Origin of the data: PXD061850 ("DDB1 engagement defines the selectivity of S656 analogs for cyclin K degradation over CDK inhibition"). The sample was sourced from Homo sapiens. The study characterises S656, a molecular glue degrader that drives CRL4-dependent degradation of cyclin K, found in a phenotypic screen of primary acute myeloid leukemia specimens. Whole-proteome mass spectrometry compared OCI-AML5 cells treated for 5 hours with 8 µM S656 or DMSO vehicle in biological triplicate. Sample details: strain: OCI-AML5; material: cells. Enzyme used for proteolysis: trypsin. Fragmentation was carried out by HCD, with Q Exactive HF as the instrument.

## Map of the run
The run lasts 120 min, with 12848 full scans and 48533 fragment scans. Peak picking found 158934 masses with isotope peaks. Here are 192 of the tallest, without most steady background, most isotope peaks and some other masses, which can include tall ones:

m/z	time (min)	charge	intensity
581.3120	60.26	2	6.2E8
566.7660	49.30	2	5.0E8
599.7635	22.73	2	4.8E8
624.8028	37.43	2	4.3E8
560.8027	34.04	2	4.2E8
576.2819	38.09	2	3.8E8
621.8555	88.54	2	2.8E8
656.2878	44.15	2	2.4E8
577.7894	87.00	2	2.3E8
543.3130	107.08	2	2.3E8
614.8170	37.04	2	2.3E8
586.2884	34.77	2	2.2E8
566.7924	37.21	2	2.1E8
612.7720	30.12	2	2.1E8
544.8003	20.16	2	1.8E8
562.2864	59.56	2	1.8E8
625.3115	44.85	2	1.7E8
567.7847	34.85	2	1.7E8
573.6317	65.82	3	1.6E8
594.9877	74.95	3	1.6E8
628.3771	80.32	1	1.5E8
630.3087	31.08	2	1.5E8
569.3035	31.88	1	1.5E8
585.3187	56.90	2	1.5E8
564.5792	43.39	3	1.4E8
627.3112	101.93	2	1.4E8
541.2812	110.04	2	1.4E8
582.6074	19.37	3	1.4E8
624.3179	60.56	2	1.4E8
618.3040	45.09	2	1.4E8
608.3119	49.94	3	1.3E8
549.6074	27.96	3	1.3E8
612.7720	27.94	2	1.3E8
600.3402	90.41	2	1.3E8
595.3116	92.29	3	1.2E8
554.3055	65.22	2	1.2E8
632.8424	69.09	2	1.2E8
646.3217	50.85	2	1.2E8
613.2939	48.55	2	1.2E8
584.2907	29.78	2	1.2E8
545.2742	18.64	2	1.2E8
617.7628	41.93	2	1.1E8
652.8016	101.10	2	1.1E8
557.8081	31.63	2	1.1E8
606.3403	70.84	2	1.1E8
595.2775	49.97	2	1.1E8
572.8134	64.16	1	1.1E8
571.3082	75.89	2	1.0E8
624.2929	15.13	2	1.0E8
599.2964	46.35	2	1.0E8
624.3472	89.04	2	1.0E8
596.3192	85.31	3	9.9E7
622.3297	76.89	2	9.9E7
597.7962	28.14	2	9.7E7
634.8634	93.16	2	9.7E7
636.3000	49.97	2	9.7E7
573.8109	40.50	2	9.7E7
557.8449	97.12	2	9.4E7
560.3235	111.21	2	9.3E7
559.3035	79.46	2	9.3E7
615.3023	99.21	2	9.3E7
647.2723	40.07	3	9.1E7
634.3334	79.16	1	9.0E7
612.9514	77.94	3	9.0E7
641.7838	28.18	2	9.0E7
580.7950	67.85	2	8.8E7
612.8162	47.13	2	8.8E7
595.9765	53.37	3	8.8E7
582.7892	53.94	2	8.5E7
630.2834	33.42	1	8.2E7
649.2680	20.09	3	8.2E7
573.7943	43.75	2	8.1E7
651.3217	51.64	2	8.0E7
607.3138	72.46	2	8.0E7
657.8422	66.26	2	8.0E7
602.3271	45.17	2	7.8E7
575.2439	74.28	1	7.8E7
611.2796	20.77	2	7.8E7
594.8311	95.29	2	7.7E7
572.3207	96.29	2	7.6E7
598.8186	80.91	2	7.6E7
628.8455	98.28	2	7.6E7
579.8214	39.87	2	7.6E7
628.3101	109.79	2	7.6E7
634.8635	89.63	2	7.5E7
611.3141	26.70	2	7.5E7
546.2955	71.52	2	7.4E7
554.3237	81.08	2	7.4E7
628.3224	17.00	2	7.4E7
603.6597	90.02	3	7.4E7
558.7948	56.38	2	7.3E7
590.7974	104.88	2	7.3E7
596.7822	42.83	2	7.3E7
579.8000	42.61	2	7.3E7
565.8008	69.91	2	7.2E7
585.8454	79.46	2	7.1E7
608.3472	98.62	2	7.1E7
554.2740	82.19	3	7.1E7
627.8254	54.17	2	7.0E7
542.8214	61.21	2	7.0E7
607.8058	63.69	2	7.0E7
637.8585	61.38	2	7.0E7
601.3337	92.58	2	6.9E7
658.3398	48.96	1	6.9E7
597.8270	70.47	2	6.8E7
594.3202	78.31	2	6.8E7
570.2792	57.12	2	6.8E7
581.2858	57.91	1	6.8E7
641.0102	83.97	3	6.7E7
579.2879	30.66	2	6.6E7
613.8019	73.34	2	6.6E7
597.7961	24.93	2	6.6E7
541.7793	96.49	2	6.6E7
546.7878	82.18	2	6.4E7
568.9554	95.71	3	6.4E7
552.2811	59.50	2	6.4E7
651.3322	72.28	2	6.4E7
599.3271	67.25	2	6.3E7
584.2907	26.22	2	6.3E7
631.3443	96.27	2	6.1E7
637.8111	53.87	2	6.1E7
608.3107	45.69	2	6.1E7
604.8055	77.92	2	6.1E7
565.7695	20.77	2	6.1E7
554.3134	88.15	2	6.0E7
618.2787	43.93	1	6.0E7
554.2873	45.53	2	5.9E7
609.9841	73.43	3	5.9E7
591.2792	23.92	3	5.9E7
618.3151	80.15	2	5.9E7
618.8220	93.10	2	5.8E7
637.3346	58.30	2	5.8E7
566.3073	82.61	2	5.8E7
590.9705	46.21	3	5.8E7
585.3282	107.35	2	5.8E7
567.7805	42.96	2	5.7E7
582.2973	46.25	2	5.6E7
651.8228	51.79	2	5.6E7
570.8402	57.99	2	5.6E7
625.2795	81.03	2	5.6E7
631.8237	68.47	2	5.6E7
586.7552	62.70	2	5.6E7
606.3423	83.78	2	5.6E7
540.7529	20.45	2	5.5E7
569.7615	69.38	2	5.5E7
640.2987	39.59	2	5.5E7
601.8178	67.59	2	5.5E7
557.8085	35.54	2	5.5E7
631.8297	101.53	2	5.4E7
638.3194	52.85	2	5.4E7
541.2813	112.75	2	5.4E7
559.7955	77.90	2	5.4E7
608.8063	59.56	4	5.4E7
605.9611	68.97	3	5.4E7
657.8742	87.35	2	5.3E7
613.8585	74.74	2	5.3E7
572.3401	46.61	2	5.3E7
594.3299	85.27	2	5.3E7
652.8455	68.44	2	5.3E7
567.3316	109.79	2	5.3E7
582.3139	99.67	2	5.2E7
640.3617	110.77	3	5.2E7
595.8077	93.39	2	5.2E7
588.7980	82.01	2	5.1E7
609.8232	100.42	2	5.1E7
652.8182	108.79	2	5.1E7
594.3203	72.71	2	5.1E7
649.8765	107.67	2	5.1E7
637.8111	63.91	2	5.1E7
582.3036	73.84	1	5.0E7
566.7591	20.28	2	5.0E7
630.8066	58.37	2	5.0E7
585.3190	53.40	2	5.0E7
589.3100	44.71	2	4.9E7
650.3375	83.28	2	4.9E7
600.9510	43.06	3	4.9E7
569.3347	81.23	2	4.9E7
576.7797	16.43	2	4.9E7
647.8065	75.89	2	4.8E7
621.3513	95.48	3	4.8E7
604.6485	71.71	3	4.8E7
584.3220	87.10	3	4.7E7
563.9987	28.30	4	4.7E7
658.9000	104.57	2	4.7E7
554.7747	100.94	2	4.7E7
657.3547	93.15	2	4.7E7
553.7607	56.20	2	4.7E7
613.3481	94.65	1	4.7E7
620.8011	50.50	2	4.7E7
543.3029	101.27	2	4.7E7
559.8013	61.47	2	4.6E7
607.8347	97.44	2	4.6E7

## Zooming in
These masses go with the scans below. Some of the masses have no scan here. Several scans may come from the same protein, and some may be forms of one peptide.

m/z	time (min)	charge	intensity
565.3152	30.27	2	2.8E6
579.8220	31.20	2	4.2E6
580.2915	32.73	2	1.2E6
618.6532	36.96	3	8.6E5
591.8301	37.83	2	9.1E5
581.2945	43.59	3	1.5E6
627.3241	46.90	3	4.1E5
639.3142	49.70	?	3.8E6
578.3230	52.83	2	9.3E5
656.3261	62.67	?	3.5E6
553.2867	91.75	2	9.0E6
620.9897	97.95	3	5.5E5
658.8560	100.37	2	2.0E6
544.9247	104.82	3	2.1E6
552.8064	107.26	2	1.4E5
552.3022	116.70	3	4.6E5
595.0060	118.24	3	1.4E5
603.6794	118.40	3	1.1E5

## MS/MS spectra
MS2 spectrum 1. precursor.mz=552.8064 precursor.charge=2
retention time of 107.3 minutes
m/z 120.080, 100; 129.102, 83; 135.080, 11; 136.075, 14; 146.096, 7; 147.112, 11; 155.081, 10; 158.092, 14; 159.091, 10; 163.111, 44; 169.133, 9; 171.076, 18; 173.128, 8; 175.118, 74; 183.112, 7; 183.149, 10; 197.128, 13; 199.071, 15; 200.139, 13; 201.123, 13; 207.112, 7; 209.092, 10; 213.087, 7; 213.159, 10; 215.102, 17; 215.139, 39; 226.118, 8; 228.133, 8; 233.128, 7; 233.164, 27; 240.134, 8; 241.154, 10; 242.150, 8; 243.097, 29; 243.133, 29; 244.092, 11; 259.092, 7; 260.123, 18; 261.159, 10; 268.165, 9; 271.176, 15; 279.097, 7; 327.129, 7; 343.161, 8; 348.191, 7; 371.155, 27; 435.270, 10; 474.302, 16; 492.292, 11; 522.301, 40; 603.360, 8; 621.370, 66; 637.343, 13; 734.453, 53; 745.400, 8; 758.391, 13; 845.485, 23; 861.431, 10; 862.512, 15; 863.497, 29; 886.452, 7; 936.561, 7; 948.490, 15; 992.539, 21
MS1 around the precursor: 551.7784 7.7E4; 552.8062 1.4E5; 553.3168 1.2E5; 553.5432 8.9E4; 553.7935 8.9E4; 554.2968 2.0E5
Proposed peptide: [Delta:H(2)C(2)]-TDQLVSFLR, strong
Source protein: Serine/threonine-protein phosphatase 6 regulatory subunit 1 (PPP6R1, Q9UPN7)
Annotated peaks: 120.080 [imm. F]; 175.118 [y1+]; 621.370 [y5+]; 734.453 [y6+]; 522.301 [y4+]; 243.097 [b2+]; 371.155 [b3+]; 233.164 [int FL-CO]; 845.485 [y7-NH3+]; 215.102 [a2+]; 862.512 [y7+]; 271.176 [y2-NH3+]; 158.092 [y1-NH3+]; 244.092 [int DQ]; 435.270 [y3+]; 261.159 [int FL]; 213.159 [int LV]; 603.360 [y5-H2O+]; 242.150 [int QL]; 343.161 [a3+]; 348.191 [int SFL]

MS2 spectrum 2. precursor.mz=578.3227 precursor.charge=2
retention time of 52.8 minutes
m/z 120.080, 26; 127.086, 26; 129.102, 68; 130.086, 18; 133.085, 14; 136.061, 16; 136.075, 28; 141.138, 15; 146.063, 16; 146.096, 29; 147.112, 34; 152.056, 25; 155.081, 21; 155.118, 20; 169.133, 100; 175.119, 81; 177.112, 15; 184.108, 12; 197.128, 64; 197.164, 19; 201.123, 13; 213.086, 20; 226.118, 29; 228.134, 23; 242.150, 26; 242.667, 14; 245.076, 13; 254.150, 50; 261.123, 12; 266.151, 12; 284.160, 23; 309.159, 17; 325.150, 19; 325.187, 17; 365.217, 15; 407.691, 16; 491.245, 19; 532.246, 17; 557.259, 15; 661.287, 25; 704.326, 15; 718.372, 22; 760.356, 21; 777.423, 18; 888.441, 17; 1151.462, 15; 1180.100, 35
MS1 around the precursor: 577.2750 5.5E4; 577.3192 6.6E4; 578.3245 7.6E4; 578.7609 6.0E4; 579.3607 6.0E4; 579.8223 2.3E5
Proposed peptide: [Delta:H(2)C(2)]-VAGALVQNTEK, strong
Source protein: Serine/threonine-protein phosphatase 6 regulatory subunit 1 (PPP6R1, Q9UPN7)
Annotated peaks: 169.133 [a2+]; 129.102 [y1-H2O+]; 197.128 [b2+]; 254.150 [b3+]; 147.112 [y1+]; 242.150 [int GAL]; 718.372 [y6+]; 491.245 [y4+]; 130.086 [y1-NH3+]; 325.187 [b4+]

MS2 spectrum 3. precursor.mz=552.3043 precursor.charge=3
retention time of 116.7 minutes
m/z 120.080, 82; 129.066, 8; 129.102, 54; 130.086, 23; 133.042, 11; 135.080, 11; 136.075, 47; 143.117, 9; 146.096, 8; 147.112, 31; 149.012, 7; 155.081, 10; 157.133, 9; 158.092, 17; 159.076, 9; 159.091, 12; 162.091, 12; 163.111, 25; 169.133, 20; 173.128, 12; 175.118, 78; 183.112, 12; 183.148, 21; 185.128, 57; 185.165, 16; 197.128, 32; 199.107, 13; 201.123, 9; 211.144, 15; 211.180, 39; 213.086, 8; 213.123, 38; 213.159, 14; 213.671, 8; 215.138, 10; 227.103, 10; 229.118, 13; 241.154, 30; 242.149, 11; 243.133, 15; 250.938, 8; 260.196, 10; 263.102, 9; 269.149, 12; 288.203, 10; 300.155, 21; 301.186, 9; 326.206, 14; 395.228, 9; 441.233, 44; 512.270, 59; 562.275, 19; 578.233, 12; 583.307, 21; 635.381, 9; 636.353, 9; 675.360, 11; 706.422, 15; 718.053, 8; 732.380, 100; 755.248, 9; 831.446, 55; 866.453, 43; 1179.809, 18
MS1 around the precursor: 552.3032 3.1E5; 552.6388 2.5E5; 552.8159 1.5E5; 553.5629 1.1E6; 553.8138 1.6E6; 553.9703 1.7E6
Proposed peptide: [Delta:H(2)C(2)]-SVLDAAQIVGLNC[Carbamidomethyl]LR, strong
Source protein: Heat shock protein 105 kDa (HSPH1, Q92598)
Annotated peaks: 732.380 [y6+]; 175.118 [y1+]; 512.270 [b5+]; 185.128 [a2+]; 831.446 [y7+]; 441.233 [b4+]; 213.123 [b2+]; 583.307 [b6+]; 300.155 [int LDA]; 562.275 [y4+]; 158.092 [y1-NH3+]; 326.206 [b3+]; 133.042 [imm. C(cam)]; 675.360 [y5+]; 288.203 [y2+]

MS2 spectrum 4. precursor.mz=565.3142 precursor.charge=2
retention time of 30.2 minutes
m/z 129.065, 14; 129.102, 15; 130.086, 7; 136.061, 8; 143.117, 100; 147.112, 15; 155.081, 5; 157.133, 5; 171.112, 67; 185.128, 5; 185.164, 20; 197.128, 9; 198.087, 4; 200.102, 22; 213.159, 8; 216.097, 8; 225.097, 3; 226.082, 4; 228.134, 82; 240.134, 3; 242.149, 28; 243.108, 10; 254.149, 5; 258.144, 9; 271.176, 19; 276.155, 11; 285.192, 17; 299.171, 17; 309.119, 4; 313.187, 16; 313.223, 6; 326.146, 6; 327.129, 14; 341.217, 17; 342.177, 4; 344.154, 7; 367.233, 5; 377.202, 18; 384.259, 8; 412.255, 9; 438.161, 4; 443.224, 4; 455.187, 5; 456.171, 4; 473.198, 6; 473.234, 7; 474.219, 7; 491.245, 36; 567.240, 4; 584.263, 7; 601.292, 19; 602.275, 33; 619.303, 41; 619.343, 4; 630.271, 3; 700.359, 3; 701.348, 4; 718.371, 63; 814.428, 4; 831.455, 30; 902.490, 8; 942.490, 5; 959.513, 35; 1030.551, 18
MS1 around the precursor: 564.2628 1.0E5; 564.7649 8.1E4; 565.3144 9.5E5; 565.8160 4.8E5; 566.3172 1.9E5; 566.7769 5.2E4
Compared with scan 2, the neutral mass is about 26.02 Da lighter. Shared peaks include that scan's y1+, y4+ and y6+. Moved by the same mass: scan 2's b2+ to 171.112, b3+ to 228.134, b4+ to 299.171.
Proposed peptide: VAGALVQNTEK, very strong
Source protein: Serine/threonine-protein phosphatase 6 regulatory subunit 1 (PPP6R1, Q9UPN7)
Annotated peaks: 143.117 [a2+]; 228.134 [b3+]; 171.112 [b2+]; 718.371 [y6+]; 619.303 [y5+]; 491.245 [y4+]; 959.513 [y9+]; 602.275 [y5-NH3+]; 831.455 [y7+]; 242.149 [int GAL]; 200.102 [int AGA]; 185.164 [int LV-CO]; 601.292 [y5-H2O+]; 271.176 [a4+]; 1030.551 [y10+]; 377.202 [y3+]; 341.217 [int LVQ]; 299.171 [b4+]; 313.187 [int AGAL]; 129.102 [y1-H2O+]; 147.112 [y1+]; 129.065 [int AG]; 276.155 [y2+]; 243.108 [int QN]; 412.255 [b5+]; 258.144 [y2-H2O+]; 902.490 [y8+]; 384.259 [a5+]; 213.159 [int LV]; 216.097 [int NT]; 344.154 [int QNT]; 474.219 [y4-NH3+]; 130.086 [y1-NH3+]; 473.234 [y4-H2O+]; 473.198 [int QNTE]; 326.146 [int QNT-H2O]; 157.133 [int AL-CO]; 942.490 [y9-NH3+]; 185.128 [int AL]; 198.087 [int NT-H2O]; 342.177 [int VQN]; 701.348 [y6-NH3+]; 443.224 [int VQNT]; 814.428 [y7-NH3+]; 700.359 [y6-H2O+]

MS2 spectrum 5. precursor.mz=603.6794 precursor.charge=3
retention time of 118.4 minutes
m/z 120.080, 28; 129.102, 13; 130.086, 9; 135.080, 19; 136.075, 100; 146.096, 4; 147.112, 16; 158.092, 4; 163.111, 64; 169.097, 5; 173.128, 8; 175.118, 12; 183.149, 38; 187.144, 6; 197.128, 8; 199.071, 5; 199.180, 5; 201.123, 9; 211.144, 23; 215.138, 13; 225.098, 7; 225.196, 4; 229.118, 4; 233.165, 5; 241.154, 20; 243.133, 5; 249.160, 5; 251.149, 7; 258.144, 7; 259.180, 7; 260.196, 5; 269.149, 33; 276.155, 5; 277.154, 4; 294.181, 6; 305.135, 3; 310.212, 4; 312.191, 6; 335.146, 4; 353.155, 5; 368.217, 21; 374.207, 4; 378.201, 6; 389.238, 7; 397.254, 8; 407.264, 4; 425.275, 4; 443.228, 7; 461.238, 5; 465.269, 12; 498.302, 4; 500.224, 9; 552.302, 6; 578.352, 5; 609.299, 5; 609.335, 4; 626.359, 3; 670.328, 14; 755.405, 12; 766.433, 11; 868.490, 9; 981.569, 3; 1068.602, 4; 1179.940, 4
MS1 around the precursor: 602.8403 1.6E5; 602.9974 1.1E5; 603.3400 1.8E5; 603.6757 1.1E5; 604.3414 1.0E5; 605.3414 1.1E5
Proposed peptide: [Delta:H(2)C(2)]-IEVPLYSLLEQTHLK, strong
Source protein: Heat shock protein 105 kDa (HSPH1, Q92598)
Annotated peaks: 136.075 [imm. Y]; 269.149 [b2+]; 368.217 [b3+]; 241.154 [a2+]; 147.112 [y1+]; 129.102 [y1-H2O+]; 755.405 [y6+]; 465.269 [b4+]; 130.086 [y1-NH3+]; 868.490 [y7+]; 397.254 [y3+]; 378.201 [y6++]; 461.238 [int PLYS]; 260.196 [y2+]; 578.352 [b5+]; 374.207 [int PLY]; 1068.602 [y9+]; 498.302 [y4+]; 609.335 [y5-NH3+]; 310.212 [int VPL]; 626.359 [y5+]; 981.569 [y8+]

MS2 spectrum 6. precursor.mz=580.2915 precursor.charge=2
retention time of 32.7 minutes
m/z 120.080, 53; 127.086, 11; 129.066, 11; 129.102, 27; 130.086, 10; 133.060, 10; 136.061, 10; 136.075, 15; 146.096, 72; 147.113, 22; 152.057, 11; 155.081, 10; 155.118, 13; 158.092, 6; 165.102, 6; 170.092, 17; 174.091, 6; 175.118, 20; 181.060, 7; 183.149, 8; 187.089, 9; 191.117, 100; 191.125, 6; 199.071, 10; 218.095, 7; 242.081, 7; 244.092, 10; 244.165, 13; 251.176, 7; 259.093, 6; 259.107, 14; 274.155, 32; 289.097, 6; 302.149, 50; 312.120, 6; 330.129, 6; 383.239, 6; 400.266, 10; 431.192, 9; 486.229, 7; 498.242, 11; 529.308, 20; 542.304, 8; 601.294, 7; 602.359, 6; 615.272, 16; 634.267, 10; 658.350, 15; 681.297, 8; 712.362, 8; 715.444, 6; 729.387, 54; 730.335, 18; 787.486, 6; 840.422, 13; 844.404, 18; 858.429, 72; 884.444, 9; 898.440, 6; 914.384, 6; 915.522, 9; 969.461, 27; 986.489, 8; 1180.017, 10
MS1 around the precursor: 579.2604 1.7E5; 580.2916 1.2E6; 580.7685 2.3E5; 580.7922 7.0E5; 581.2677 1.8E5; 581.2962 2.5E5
Proposed peptide: [Delta:H(2)C(2)]-FQEAEERPK, strong
Source protein: Heat shock protein 105 kDa (HSPH1, Q92598)
Annotated peaks: 858.429 [y7+]; 146.096 [a1+]; 729.387 [y6+]; 120.080 [imm. F]; 302.149 [b2+]; 274.155 [a2+]; 969.461 [y8-NH3+]; 129.102 [y1-H2O+]; 147.113 [y1+]; 529.308 [y4+]; 658.350 [y5+]; 840.422 [y7-H2O+]; 244.165 [y2+]; 400.266 [y3+]; 130.086 [y1-NH3+]; 431.192 [b3+]; 986.489 [y8+]; 712.362 [y6-NH3+]; 486.229 [int AEER]; 383.239 [y3-NH3+]; 174.091 [b1+]; 312.120 [int EAE-H2O]; 330.129 [int EAE]; 259.093 [int EE]

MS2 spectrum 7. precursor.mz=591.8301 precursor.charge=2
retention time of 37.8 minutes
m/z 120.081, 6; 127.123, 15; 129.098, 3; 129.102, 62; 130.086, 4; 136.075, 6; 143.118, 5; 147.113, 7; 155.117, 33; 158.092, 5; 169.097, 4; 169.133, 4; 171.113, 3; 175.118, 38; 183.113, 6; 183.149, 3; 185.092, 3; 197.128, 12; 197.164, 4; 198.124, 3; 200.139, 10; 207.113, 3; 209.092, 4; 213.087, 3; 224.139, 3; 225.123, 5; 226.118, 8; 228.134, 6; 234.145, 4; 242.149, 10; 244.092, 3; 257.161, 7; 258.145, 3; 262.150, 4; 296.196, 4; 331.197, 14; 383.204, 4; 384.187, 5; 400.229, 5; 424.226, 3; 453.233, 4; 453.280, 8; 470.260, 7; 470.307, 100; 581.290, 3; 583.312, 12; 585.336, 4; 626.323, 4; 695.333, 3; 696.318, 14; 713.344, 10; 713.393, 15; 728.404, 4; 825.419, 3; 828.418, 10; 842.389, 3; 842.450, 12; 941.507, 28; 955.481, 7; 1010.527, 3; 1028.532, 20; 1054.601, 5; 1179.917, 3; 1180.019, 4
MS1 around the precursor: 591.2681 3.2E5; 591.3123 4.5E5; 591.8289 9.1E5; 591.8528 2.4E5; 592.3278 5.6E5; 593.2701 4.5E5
Proposed peptide: [Delta:H(2)C(2)]-KSLDQDPVVR, strong
Source protein: Heat shock protein 105 kDa (HSPH1, Q92598)
Annotated peaks: 470.307 [y4+]; 175.118 [y1+]; 155.117 [b1+]; 941.507 [y8+]; 1028.532 [y9+]; 127.123 [a1+]; 713.393 [y6+]; 696.318 [b6-NH3+]; 583.312 [p-NH3++]; 197.128 [int PV]; 828.418 [y7+]; 242.149 [b2+]; 713.344 [b6+]; 453.280 [y4-NH3+]; 257.161 [y2-NH3+]; 470.260 [b4+]; 225.123 [b2-NH3+]; 158.092 [y1-NH3+]; 169.133 [int PV-CO]; 453.233 [b4-NH3+]; 585.336 [y5+]; 296.196 [int PVV]; 224.139 [b2-H2O+]; 1010.527 [y9-H2O+]; 581.290 [b5-NH3+]; 213.087 [int DP]; 695.333 [b6-H2O+]; 185.092 [int DP-CO]; 244.092 [int DQ]

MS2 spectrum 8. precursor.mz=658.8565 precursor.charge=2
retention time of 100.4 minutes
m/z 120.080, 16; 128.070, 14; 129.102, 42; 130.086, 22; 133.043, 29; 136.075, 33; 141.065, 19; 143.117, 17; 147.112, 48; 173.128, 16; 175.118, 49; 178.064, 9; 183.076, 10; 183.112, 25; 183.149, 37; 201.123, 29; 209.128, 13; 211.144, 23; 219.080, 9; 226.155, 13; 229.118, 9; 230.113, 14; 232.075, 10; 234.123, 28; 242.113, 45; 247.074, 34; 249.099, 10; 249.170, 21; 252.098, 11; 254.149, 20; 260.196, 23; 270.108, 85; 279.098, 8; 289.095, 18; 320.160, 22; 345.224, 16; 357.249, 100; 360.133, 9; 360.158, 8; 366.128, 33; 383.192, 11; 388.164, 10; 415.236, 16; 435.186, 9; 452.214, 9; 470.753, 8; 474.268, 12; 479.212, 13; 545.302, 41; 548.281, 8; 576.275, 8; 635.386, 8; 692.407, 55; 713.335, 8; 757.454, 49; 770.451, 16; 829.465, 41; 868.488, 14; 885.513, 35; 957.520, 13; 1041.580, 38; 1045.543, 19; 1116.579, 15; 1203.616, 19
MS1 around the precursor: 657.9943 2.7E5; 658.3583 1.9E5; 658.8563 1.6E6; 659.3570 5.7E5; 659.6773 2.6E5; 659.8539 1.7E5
Proposed peptide: [Delta:H(2)C(2)]-ENLSYDLVPLK, strong
Source protein: Heat shock protein 105 kDa (HSPH1, Q92598)
Annotated peaks: 357.249 [y3+]; 270.108 [b2+]; 147.112 [y1+]; 242.113 [a2+]; 129.102 [y1-H2O+]; 136.075 [imm. Y]; 366.128 [int SYD]; 260.196 [y2+]; 130.086 [y1-NH3+]; 128.070 [a1+]; 479.212 [int LSYD]; 252.098 [b2-H2O+]; 383.192 [b3+]; 452.214 [b4-H2O+]

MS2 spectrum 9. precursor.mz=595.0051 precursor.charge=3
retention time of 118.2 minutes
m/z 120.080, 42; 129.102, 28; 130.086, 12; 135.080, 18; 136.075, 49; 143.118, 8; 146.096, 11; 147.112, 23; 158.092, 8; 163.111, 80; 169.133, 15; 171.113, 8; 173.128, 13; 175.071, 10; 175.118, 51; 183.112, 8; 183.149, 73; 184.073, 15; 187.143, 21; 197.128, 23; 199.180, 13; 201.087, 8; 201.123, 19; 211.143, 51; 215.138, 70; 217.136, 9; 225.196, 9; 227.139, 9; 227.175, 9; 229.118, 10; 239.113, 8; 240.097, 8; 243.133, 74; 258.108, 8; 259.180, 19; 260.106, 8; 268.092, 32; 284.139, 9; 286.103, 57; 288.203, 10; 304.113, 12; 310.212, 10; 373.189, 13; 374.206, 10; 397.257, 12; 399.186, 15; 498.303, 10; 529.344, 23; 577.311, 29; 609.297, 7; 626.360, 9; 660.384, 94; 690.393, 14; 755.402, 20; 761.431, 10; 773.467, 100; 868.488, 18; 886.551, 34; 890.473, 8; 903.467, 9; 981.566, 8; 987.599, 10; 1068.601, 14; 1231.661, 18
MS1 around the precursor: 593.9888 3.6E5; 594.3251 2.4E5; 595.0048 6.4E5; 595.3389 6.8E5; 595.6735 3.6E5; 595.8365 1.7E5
Compared with scan 5, the neutral mass is about 26.02 Da lighter. Recurring here: that scan's y1+, y3+, y4+, y5+, y6+, y7+, y8+ and y9+. Moved by the same mass: scan 5's b2+ to 243.133.
Proposed peptide: IEVPLYSLLEQTHLK, very strong
Source protein: Heat shock protein 105 kDa (HSPH1, Q92598)
Annotated peaks: 243.133 [b2+]; 215.138 [a2+]; 136.075 [imm. Y]; 129.102 [y1-H2O+]; 147.112 [y1+]; 755.402 [y6+]; 1231.661 [y10+]; 868.488 [y7+]; 1068.601 [y9+]; 397.257 [y3+]; 130.086 [y1-NH3+]; 498.303 [y4+]; 374.206 [int PLY]; 310.212 [int VPL]; 626.360 [y5+]; 981.566 [y8+]

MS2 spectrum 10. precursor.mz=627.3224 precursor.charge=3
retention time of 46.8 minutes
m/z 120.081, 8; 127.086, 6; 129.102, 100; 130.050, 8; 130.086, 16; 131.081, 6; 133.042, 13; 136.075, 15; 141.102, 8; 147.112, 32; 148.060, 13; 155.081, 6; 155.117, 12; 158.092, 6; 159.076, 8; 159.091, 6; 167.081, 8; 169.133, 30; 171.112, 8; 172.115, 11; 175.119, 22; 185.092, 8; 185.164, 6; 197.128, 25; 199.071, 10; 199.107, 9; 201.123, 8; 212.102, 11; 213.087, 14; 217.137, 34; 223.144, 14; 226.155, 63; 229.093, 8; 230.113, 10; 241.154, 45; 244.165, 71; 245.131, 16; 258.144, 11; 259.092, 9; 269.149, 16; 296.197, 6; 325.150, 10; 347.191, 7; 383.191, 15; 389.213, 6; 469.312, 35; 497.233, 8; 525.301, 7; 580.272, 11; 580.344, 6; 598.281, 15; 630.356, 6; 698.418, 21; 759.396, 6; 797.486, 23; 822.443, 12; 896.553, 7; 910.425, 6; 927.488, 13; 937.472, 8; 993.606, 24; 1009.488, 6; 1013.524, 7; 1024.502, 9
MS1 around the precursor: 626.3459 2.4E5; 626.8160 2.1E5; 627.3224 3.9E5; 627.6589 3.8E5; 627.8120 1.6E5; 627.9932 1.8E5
Proposed peptide: [Delta:H(2)C(2)]-ELNNTC[Carbamidomethyl]EPVVTQPKPK, strong
Source protein: Heat shock protein 105 kDa (HSPH1, Q92598)
Annotated peaks: 129.102 [y1-H2O+]; 244.165 [y2+]; 226.155 [y2-H2O+]; 241.154 [a2+]; 469.312 [y4+]; 147.112 [y1+]; 993.606 [y9+]; 797.486 [y7+]; 698.418 [y6+]; 269.149 [b2+]; 130.086 [y1-NH3+]; 598.281 [b5+]; 383.191 [b3+]; 133.042 [imm. C(cam)]; 580.272 [b5-H2O+]; 497.233 [b4+]; 525.301 [int PVVTQ]; 896.553 [y8+]; 580.344 [y5-NH3+]; 296.197 [int PVV]

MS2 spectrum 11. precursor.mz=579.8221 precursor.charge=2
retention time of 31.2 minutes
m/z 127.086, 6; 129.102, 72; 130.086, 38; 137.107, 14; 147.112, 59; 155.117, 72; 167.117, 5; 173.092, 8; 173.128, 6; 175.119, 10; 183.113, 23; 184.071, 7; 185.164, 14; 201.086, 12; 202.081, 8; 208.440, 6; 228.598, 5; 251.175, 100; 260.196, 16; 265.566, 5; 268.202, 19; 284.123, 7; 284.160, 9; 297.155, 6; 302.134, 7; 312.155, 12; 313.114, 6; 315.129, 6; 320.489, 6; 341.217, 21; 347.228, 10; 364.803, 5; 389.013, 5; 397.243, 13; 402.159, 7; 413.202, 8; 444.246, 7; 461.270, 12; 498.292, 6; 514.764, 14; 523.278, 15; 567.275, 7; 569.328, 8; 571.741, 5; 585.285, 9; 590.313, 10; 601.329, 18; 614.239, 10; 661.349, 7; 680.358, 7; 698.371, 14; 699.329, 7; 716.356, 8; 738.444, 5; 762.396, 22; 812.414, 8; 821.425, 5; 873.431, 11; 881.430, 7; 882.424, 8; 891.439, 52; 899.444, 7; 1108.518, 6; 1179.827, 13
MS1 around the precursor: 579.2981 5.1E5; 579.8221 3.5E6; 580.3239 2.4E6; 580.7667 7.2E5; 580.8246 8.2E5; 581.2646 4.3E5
Proposed peptide: [Delta:H(2)C(2)]-LKETAENSLK, strong
Source protein: Heat shock protein 105 kDa (HSPH1, Q92598)
Annotated peaks: 251.175 [b2-NH3+]; 129.102 [y1-H2O+]; 147.112 [y1+]; 891.439 [y8+]; 130.086 [y1-NH3+]; 762.396 [y7+]; 268.202 [b2+]; 260.196 [y2+]; 698.371 [b6+]; 397.243 [b3+]; 201.086 [int AE]; 461.270 [y4+]; 873.431 [y8-H2O+]; 347.228 [y3+]; 590.313 [y5+]; 812.414 [b7+]; 882.424 [b8-NH3+]; 569.328 [b5+]; 202.081 [int NS]; 173.092 [int TA]; 661.349 [y6+]; 899.444 [b8+]; 402.159 [int AENS]; 680.358 [b6-H2O+]; 184.071 [int NS-H2O]; 881.430 [b8-H2O+]; 444.246 [y4-NH3+]; 284.123 [int ETA-H2O]; 302.134 [int ETA]; 315.129 [int AEN]; 498.292 [b4+]

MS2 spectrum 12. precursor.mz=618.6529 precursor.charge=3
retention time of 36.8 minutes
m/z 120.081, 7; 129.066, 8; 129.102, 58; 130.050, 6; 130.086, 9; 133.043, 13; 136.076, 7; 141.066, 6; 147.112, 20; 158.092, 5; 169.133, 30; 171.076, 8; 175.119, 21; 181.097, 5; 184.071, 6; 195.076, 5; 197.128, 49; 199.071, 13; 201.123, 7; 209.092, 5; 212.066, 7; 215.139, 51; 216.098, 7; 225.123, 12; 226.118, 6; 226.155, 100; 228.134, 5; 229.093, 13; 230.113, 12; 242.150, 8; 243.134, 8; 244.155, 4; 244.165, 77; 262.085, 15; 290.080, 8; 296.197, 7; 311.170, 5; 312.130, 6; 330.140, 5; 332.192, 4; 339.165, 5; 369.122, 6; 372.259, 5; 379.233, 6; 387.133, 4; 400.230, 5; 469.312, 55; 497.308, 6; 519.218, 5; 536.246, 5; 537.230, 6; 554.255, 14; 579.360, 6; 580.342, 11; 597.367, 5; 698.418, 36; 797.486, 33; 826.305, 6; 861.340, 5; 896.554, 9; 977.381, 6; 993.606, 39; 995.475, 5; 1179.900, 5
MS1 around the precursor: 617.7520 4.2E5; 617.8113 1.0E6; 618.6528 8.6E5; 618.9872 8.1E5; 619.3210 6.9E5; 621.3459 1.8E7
Compared with scan 10, this peptide measures about 26.01 Da lighter. Shared peaks include that scan's y1+, y2+, y4+, y6+, y7+, y8+ and y9+. Moved by the same mass: that scan's b2+ to 243.134.
Proposed peptide: ELNNTC[Carbamidomethyl]EPVVTQPKPK, very strong
Source protein: Heat shock protein 105 kDa (HSPH1, Q92598)
Annotated peaks: 226.155 [y2-H2O+]; 244.165 [y2+]; 129.102 [y1-H2O+]; 469.312 [y4+]; 215.139 [a2+]; 197.128 [int PV]; 993.606 [y9+]; 698.418 [y6+]; 797.486 [y7+]; 169.133 [int PV-CO]; 147.112 [y1+]; 262.085 [int TC[Carbamidomethyl]]; 554.255 [b5-H2O+]; 229.093 [int NN]; 133.043 [imm. C(cam)]; 225.123 [b2-H2O+]; 230.113 [int TQ]; 580.342 [y5-NH3+]; 130.086 [y1-NH3+]; 896.554 [y8+]; 243.134 [b2+]; 290.080 [int C[Carbamidomethyl]E]; 296.197 [int PVV]; 201.123 [int VT]; 216.098 [int NT]; 226.118 [int QP]; 369.122 [int C[Carbamidomethyl]EP-H2O]; 497.308 [y9++]; 312.130 [int NNT-H2O]; 339.165 [b3-H2O+]; 330.140 [int NNT]; 861.340 [b7+]; 372.259 [y3+]; 597.367 [y5+]; 228.134 [int LN]; 387.133 [int C[Carbamidomethyl]EP]

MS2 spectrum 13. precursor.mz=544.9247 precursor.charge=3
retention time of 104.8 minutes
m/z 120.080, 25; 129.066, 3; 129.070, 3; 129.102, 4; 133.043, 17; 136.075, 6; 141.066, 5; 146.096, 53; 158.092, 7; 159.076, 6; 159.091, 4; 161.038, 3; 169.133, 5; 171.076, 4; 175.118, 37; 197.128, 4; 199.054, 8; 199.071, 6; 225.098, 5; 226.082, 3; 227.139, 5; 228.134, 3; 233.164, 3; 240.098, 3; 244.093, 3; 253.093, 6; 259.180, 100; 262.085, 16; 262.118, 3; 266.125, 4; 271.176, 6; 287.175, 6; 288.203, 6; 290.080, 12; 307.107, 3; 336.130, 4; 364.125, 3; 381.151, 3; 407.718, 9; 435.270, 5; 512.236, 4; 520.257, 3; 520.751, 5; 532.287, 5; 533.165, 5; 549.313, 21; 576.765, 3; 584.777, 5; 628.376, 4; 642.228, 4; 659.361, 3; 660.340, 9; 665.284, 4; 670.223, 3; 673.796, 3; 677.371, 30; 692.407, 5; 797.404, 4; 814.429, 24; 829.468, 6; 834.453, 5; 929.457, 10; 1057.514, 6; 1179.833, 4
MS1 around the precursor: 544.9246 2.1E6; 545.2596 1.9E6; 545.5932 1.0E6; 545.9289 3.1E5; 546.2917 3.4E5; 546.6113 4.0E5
Proposed peptide: [Delta:H(2)C(2)]-FIC[Carbamidomethyl]EQDHQNFLR, strong
Source protein: Heat shock protein 105 kDa (HSPH1, Q92598)
Annotated peaks: 259.180 [a2+]; 146.096 [a1+]; 175.118 [y1+]; 677.371 [y5+]; 120.080 [imm. F]; 814.429 [y6+]; 549.313 [y4+]; 133.043 [imm. C(cam)]; 262.085 [int C[Carbamidomethyl]E-CO]; 290.080 [int C[Carbamidomethyl]E]; 929.457 [y7+]; 660.340 [y5-NH3+]; 407.718 [y6++]; 158.092 [y1-NH3+]; 287.175 [b2+]; 271.176 [y2-NH3+]; 288.203 [y2+]; 1057.514 [y8+]; 253.093 [int DH]; 520.751 [y8-NH3++]; 584.777 [y9-H2O++]; 532.287 [y4-NH3+]; 435.270 [y3+]; 225.098 [int DH-CO]; 533.165 [int C[Carbamidomethyl]EQD]; 665.284 [y10-NH3++]; 797.404 [y6-NH3+]; 266.125 [int HQ]; 381.151 [int QDH]; 673.796 [y10++]; 520.257 [y8-H2O++]; 262.118 [int NF]; 244.093 [int QD]

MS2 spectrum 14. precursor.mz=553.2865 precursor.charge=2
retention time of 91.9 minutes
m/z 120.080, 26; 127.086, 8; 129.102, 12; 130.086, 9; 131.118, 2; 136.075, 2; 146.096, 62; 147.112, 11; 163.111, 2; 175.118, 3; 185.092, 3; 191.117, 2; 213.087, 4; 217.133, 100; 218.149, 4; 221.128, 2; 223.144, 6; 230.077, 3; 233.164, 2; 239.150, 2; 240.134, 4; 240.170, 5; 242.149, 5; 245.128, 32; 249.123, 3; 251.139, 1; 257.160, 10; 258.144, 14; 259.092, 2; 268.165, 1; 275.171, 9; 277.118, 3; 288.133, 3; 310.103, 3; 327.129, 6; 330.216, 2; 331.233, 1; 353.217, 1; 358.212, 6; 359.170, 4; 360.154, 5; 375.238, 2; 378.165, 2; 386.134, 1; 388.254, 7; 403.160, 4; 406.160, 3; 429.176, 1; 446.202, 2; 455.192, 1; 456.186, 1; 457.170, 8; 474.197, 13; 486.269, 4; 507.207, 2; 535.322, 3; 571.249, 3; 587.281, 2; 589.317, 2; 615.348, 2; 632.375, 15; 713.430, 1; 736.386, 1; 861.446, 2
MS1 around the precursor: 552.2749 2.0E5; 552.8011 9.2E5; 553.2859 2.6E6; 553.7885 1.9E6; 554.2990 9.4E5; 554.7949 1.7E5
Proposed peptide: [Delta:H(2)C(2)]-AFNDPFIQK, strong
Source protein: Heat shock protein 105 kDa (HSPH1, Q92598)
Annotated peaks: 217.133 [a2+]; 245.128 [b2+]; 120.080 [imm. F]; 632.375 [y5+]; 258.144 [y2-NH3+]; 474.197 [b4+]; 129.102 [y1-H2O+]; 147.112 [y1+]; 257.160 [y2-H2O+]; 275.171 [y2+]; 130.086 [y1-NH3+]; 457.170 [b4-NH3+]; 388.254 [y3+]; 327.129 [int NDP]; 358.212 [int PFI]; 360.154 [int DPF]; 242.149 [int IQ]; 213.087 [int DP]; 359.170 [b3+]; 486.269 [int PFIQ]; 571.249 [b5+]; 535.322 [y4+]; 230.077 [int ND]; 185.092 [int DP-CO]; 446.202 [a4+]; 861.446 [y7+]; 615.348 [y5-NH3+]; 456.186 [b4-H2O+]; 268.165 [y4++]

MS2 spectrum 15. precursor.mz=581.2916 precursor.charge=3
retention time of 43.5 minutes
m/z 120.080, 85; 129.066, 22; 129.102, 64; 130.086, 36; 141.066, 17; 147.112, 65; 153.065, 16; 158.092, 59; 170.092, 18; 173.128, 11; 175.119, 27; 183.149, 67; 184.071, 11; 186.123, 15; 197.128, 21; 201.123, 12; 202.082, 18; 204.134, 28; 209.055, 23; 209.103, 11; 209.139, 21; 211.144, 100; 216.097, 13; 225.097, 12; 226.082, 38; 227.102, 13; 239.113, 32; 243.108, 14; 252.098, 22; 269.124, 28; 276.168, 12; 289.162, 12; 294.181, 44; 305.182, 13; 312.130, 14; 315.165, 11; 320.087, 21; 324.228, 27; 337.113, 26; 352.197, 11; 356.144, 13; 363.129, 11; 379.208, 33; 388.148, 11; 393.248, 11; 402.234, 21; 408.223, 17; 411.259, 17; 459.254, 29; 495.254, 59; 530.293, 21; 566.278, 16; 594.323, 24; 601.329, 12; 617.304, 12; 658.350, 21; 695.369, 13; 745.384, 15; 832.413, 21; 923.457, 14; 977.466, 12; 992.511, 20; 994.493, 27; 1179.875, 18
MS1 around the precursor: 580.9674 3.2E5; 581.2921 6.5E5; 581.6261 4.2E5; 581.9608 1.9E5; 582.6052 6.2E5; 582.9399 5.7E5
Proposed peptide: [Delta:H(2)C(2)]-NQQITHANNTVSNFK, moderate
Source protein: Heat shock protein 105 kDa (HSPH1, Q92598), if the peptide is right
Annotated peaks: 120.080 [imm. F]; 147.112 [y1+]; 129.102 [y1-H2O+]; 495.254 [y4+]; 294.181 [y2+]; 130.086 [y1-NH3+]; 269.124 [b2+]; 994.493 [y9+]; 594.323 [y5+]; 252.098 [b2-NH3+]; 141.066 [b1+]; 408.223 [y3+]; 566.278 [y10++]; 923.457 [y8+]; 695.369 [y6+]; 276.168 [y2-H2O+]; 977.466 [y9-NH3+]; 315.165 [int NTV]; 352.197 [int ITH]

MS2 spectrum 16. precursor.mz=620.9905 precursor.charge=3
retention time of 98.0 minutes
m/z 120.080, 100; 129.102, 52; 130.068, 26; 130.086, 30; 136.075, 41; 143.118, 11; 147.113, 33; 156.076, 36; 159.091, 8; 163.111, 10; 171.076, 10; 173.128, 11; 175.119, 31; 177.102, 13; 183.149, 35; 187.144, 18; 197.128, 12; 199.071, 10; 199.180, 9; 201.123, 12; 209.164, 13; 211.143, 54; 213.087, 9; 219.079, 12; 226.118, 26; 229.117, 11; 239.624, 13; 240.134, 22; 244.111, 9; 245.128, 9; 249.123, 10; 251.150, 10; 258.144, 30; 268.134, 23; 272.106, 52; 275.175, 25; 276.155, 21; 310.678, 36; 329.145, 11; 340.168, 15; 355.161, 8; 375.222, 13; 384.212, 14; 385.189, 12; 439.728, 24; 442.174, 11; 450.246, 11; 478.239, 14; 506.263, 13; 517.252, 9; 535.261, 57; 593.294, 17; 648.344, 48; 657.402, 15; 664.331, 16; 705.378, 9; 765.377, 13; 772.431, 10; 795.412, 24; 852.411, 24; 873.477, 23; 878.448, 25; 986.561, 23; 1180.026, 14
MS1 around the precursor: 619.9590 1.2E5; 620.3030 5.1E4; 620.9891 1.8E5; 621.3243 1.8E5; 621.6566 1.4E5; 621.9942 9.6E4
Proposed peptide: [Delta:H(2)C(2)]-VNTHGIFTISTASMVEK, strong
Source protein: Heat shock protein 105 kDa (HSPH1, Q92598)
Annotated peaks: 120.080 [imm. F]; 535.261 [b5+]; 129.102 [y1-H2O+]; 648.344 [b6+]; 147.113 [y1+]; 258.144 [y2-H2O+]; 130.086 [y1-NH3+]; 130.068 [y2-NH3++]; 878.448 [b8-H2O+]; 852.411 [y8+]; 439.728 [b8-H2O++]; 795.412 [b7+]; 268.134 [b5++]; 240.134 [b2+]; 276.155 [y2+]; 593.294 [y5+]; 664.331 [y6+]; 478.239 [b4+]; 375.222 [y3+]; 765.377 [y7+]; 506.263 [y4+]; 239.624 [b4++]; 201.123 [int IS]; 219.079 [int SM]; 450.246 [a4+]; 229.117 [int VE]; 173.128 [int IS-CO]; 249.123 [int FT]; 517.252 [b5-H2O+]

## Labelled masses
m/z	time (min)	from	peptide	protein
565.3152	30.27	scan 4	VAGALVQNTEK	PPP6R1
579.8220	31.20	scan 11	[Delta:H(2)C(2)]-LKETAENSLK	HSPH1
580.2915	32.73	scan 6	[Delta:H(2)C(2)]-FQEAEERPK	HSPH1
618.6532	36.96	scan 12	ELNNTC[Carbamidomethyl]EPVVTQPKPK	HSPH1
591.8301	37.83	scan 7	[Delta:H(2)C(2)]-KSLDQDPVVR	HSPH1
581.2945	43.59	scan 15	[Delta:H(2)C(2)]-NQQITHANNTVSNFK (uncertain)	HSPH1, if the peptide is right
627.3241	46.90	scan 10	[Delta:H(2)C(2)]-ELNNTC[Carbamidomethyl]EPVVTQPKPK	HSPH1
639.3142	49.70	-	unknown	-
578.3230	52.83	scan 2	[Delta:H(2)C(2)]-VAGALVQNTEK	PPP6R1
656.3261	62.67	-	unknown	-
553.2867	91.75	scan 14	[Delta:H(2)C(2)]-AFNDPFIQK	HSPH1
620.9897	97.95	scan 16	[Delta:H(2)C(2)]-VNTHGIFTISTASMVEK	HSPH1
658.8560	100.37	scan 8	[Delta:H(2)C(2)]-ENLSYDLVPLK	HSPH1
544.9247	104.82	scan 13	[Delta:H(2)C(2)]-FIC[Carbamidomethyl]EQDHQNFLR	HSPH1
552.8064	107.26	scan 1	[Delta:H(2)C(2)]-TDQLVSFLR	PPP6R1
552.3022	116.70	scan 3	[Delta:H(2)C(2)]-SVLDAAQIVGLNC[Carbamidomethyl]LR	HSPH1
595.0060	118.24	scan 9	IEVPLYSLLEQTHLK	HSPH1
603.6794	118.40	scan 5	[Delta:H(2)C(2)]-IEVPLYSLLEQTHLK	HSPH1

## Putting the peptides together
- Scans 1, 2 and 4: 2 peptides of Serine/threonine-protein phosphatase 6 regulatory subunit 1 (PPP6R1, Q9UPN7). These scans cover residues 136-144 and 470-480 of its 881 residues.
- Scans 3, 5, 6, 7, 8, 9, 10, 11, 12, 13, 14 and 16: 10 peptides of Heat shock protein 105 kDa (HSPH1, Q92598). These scans cover residues 74-82, 85-95, 125-134, 155-169, 317-331, 484-500, 656-667, 706-714, 772-781 and 791-806 of its 858 residues. Scan 15 may belong here too.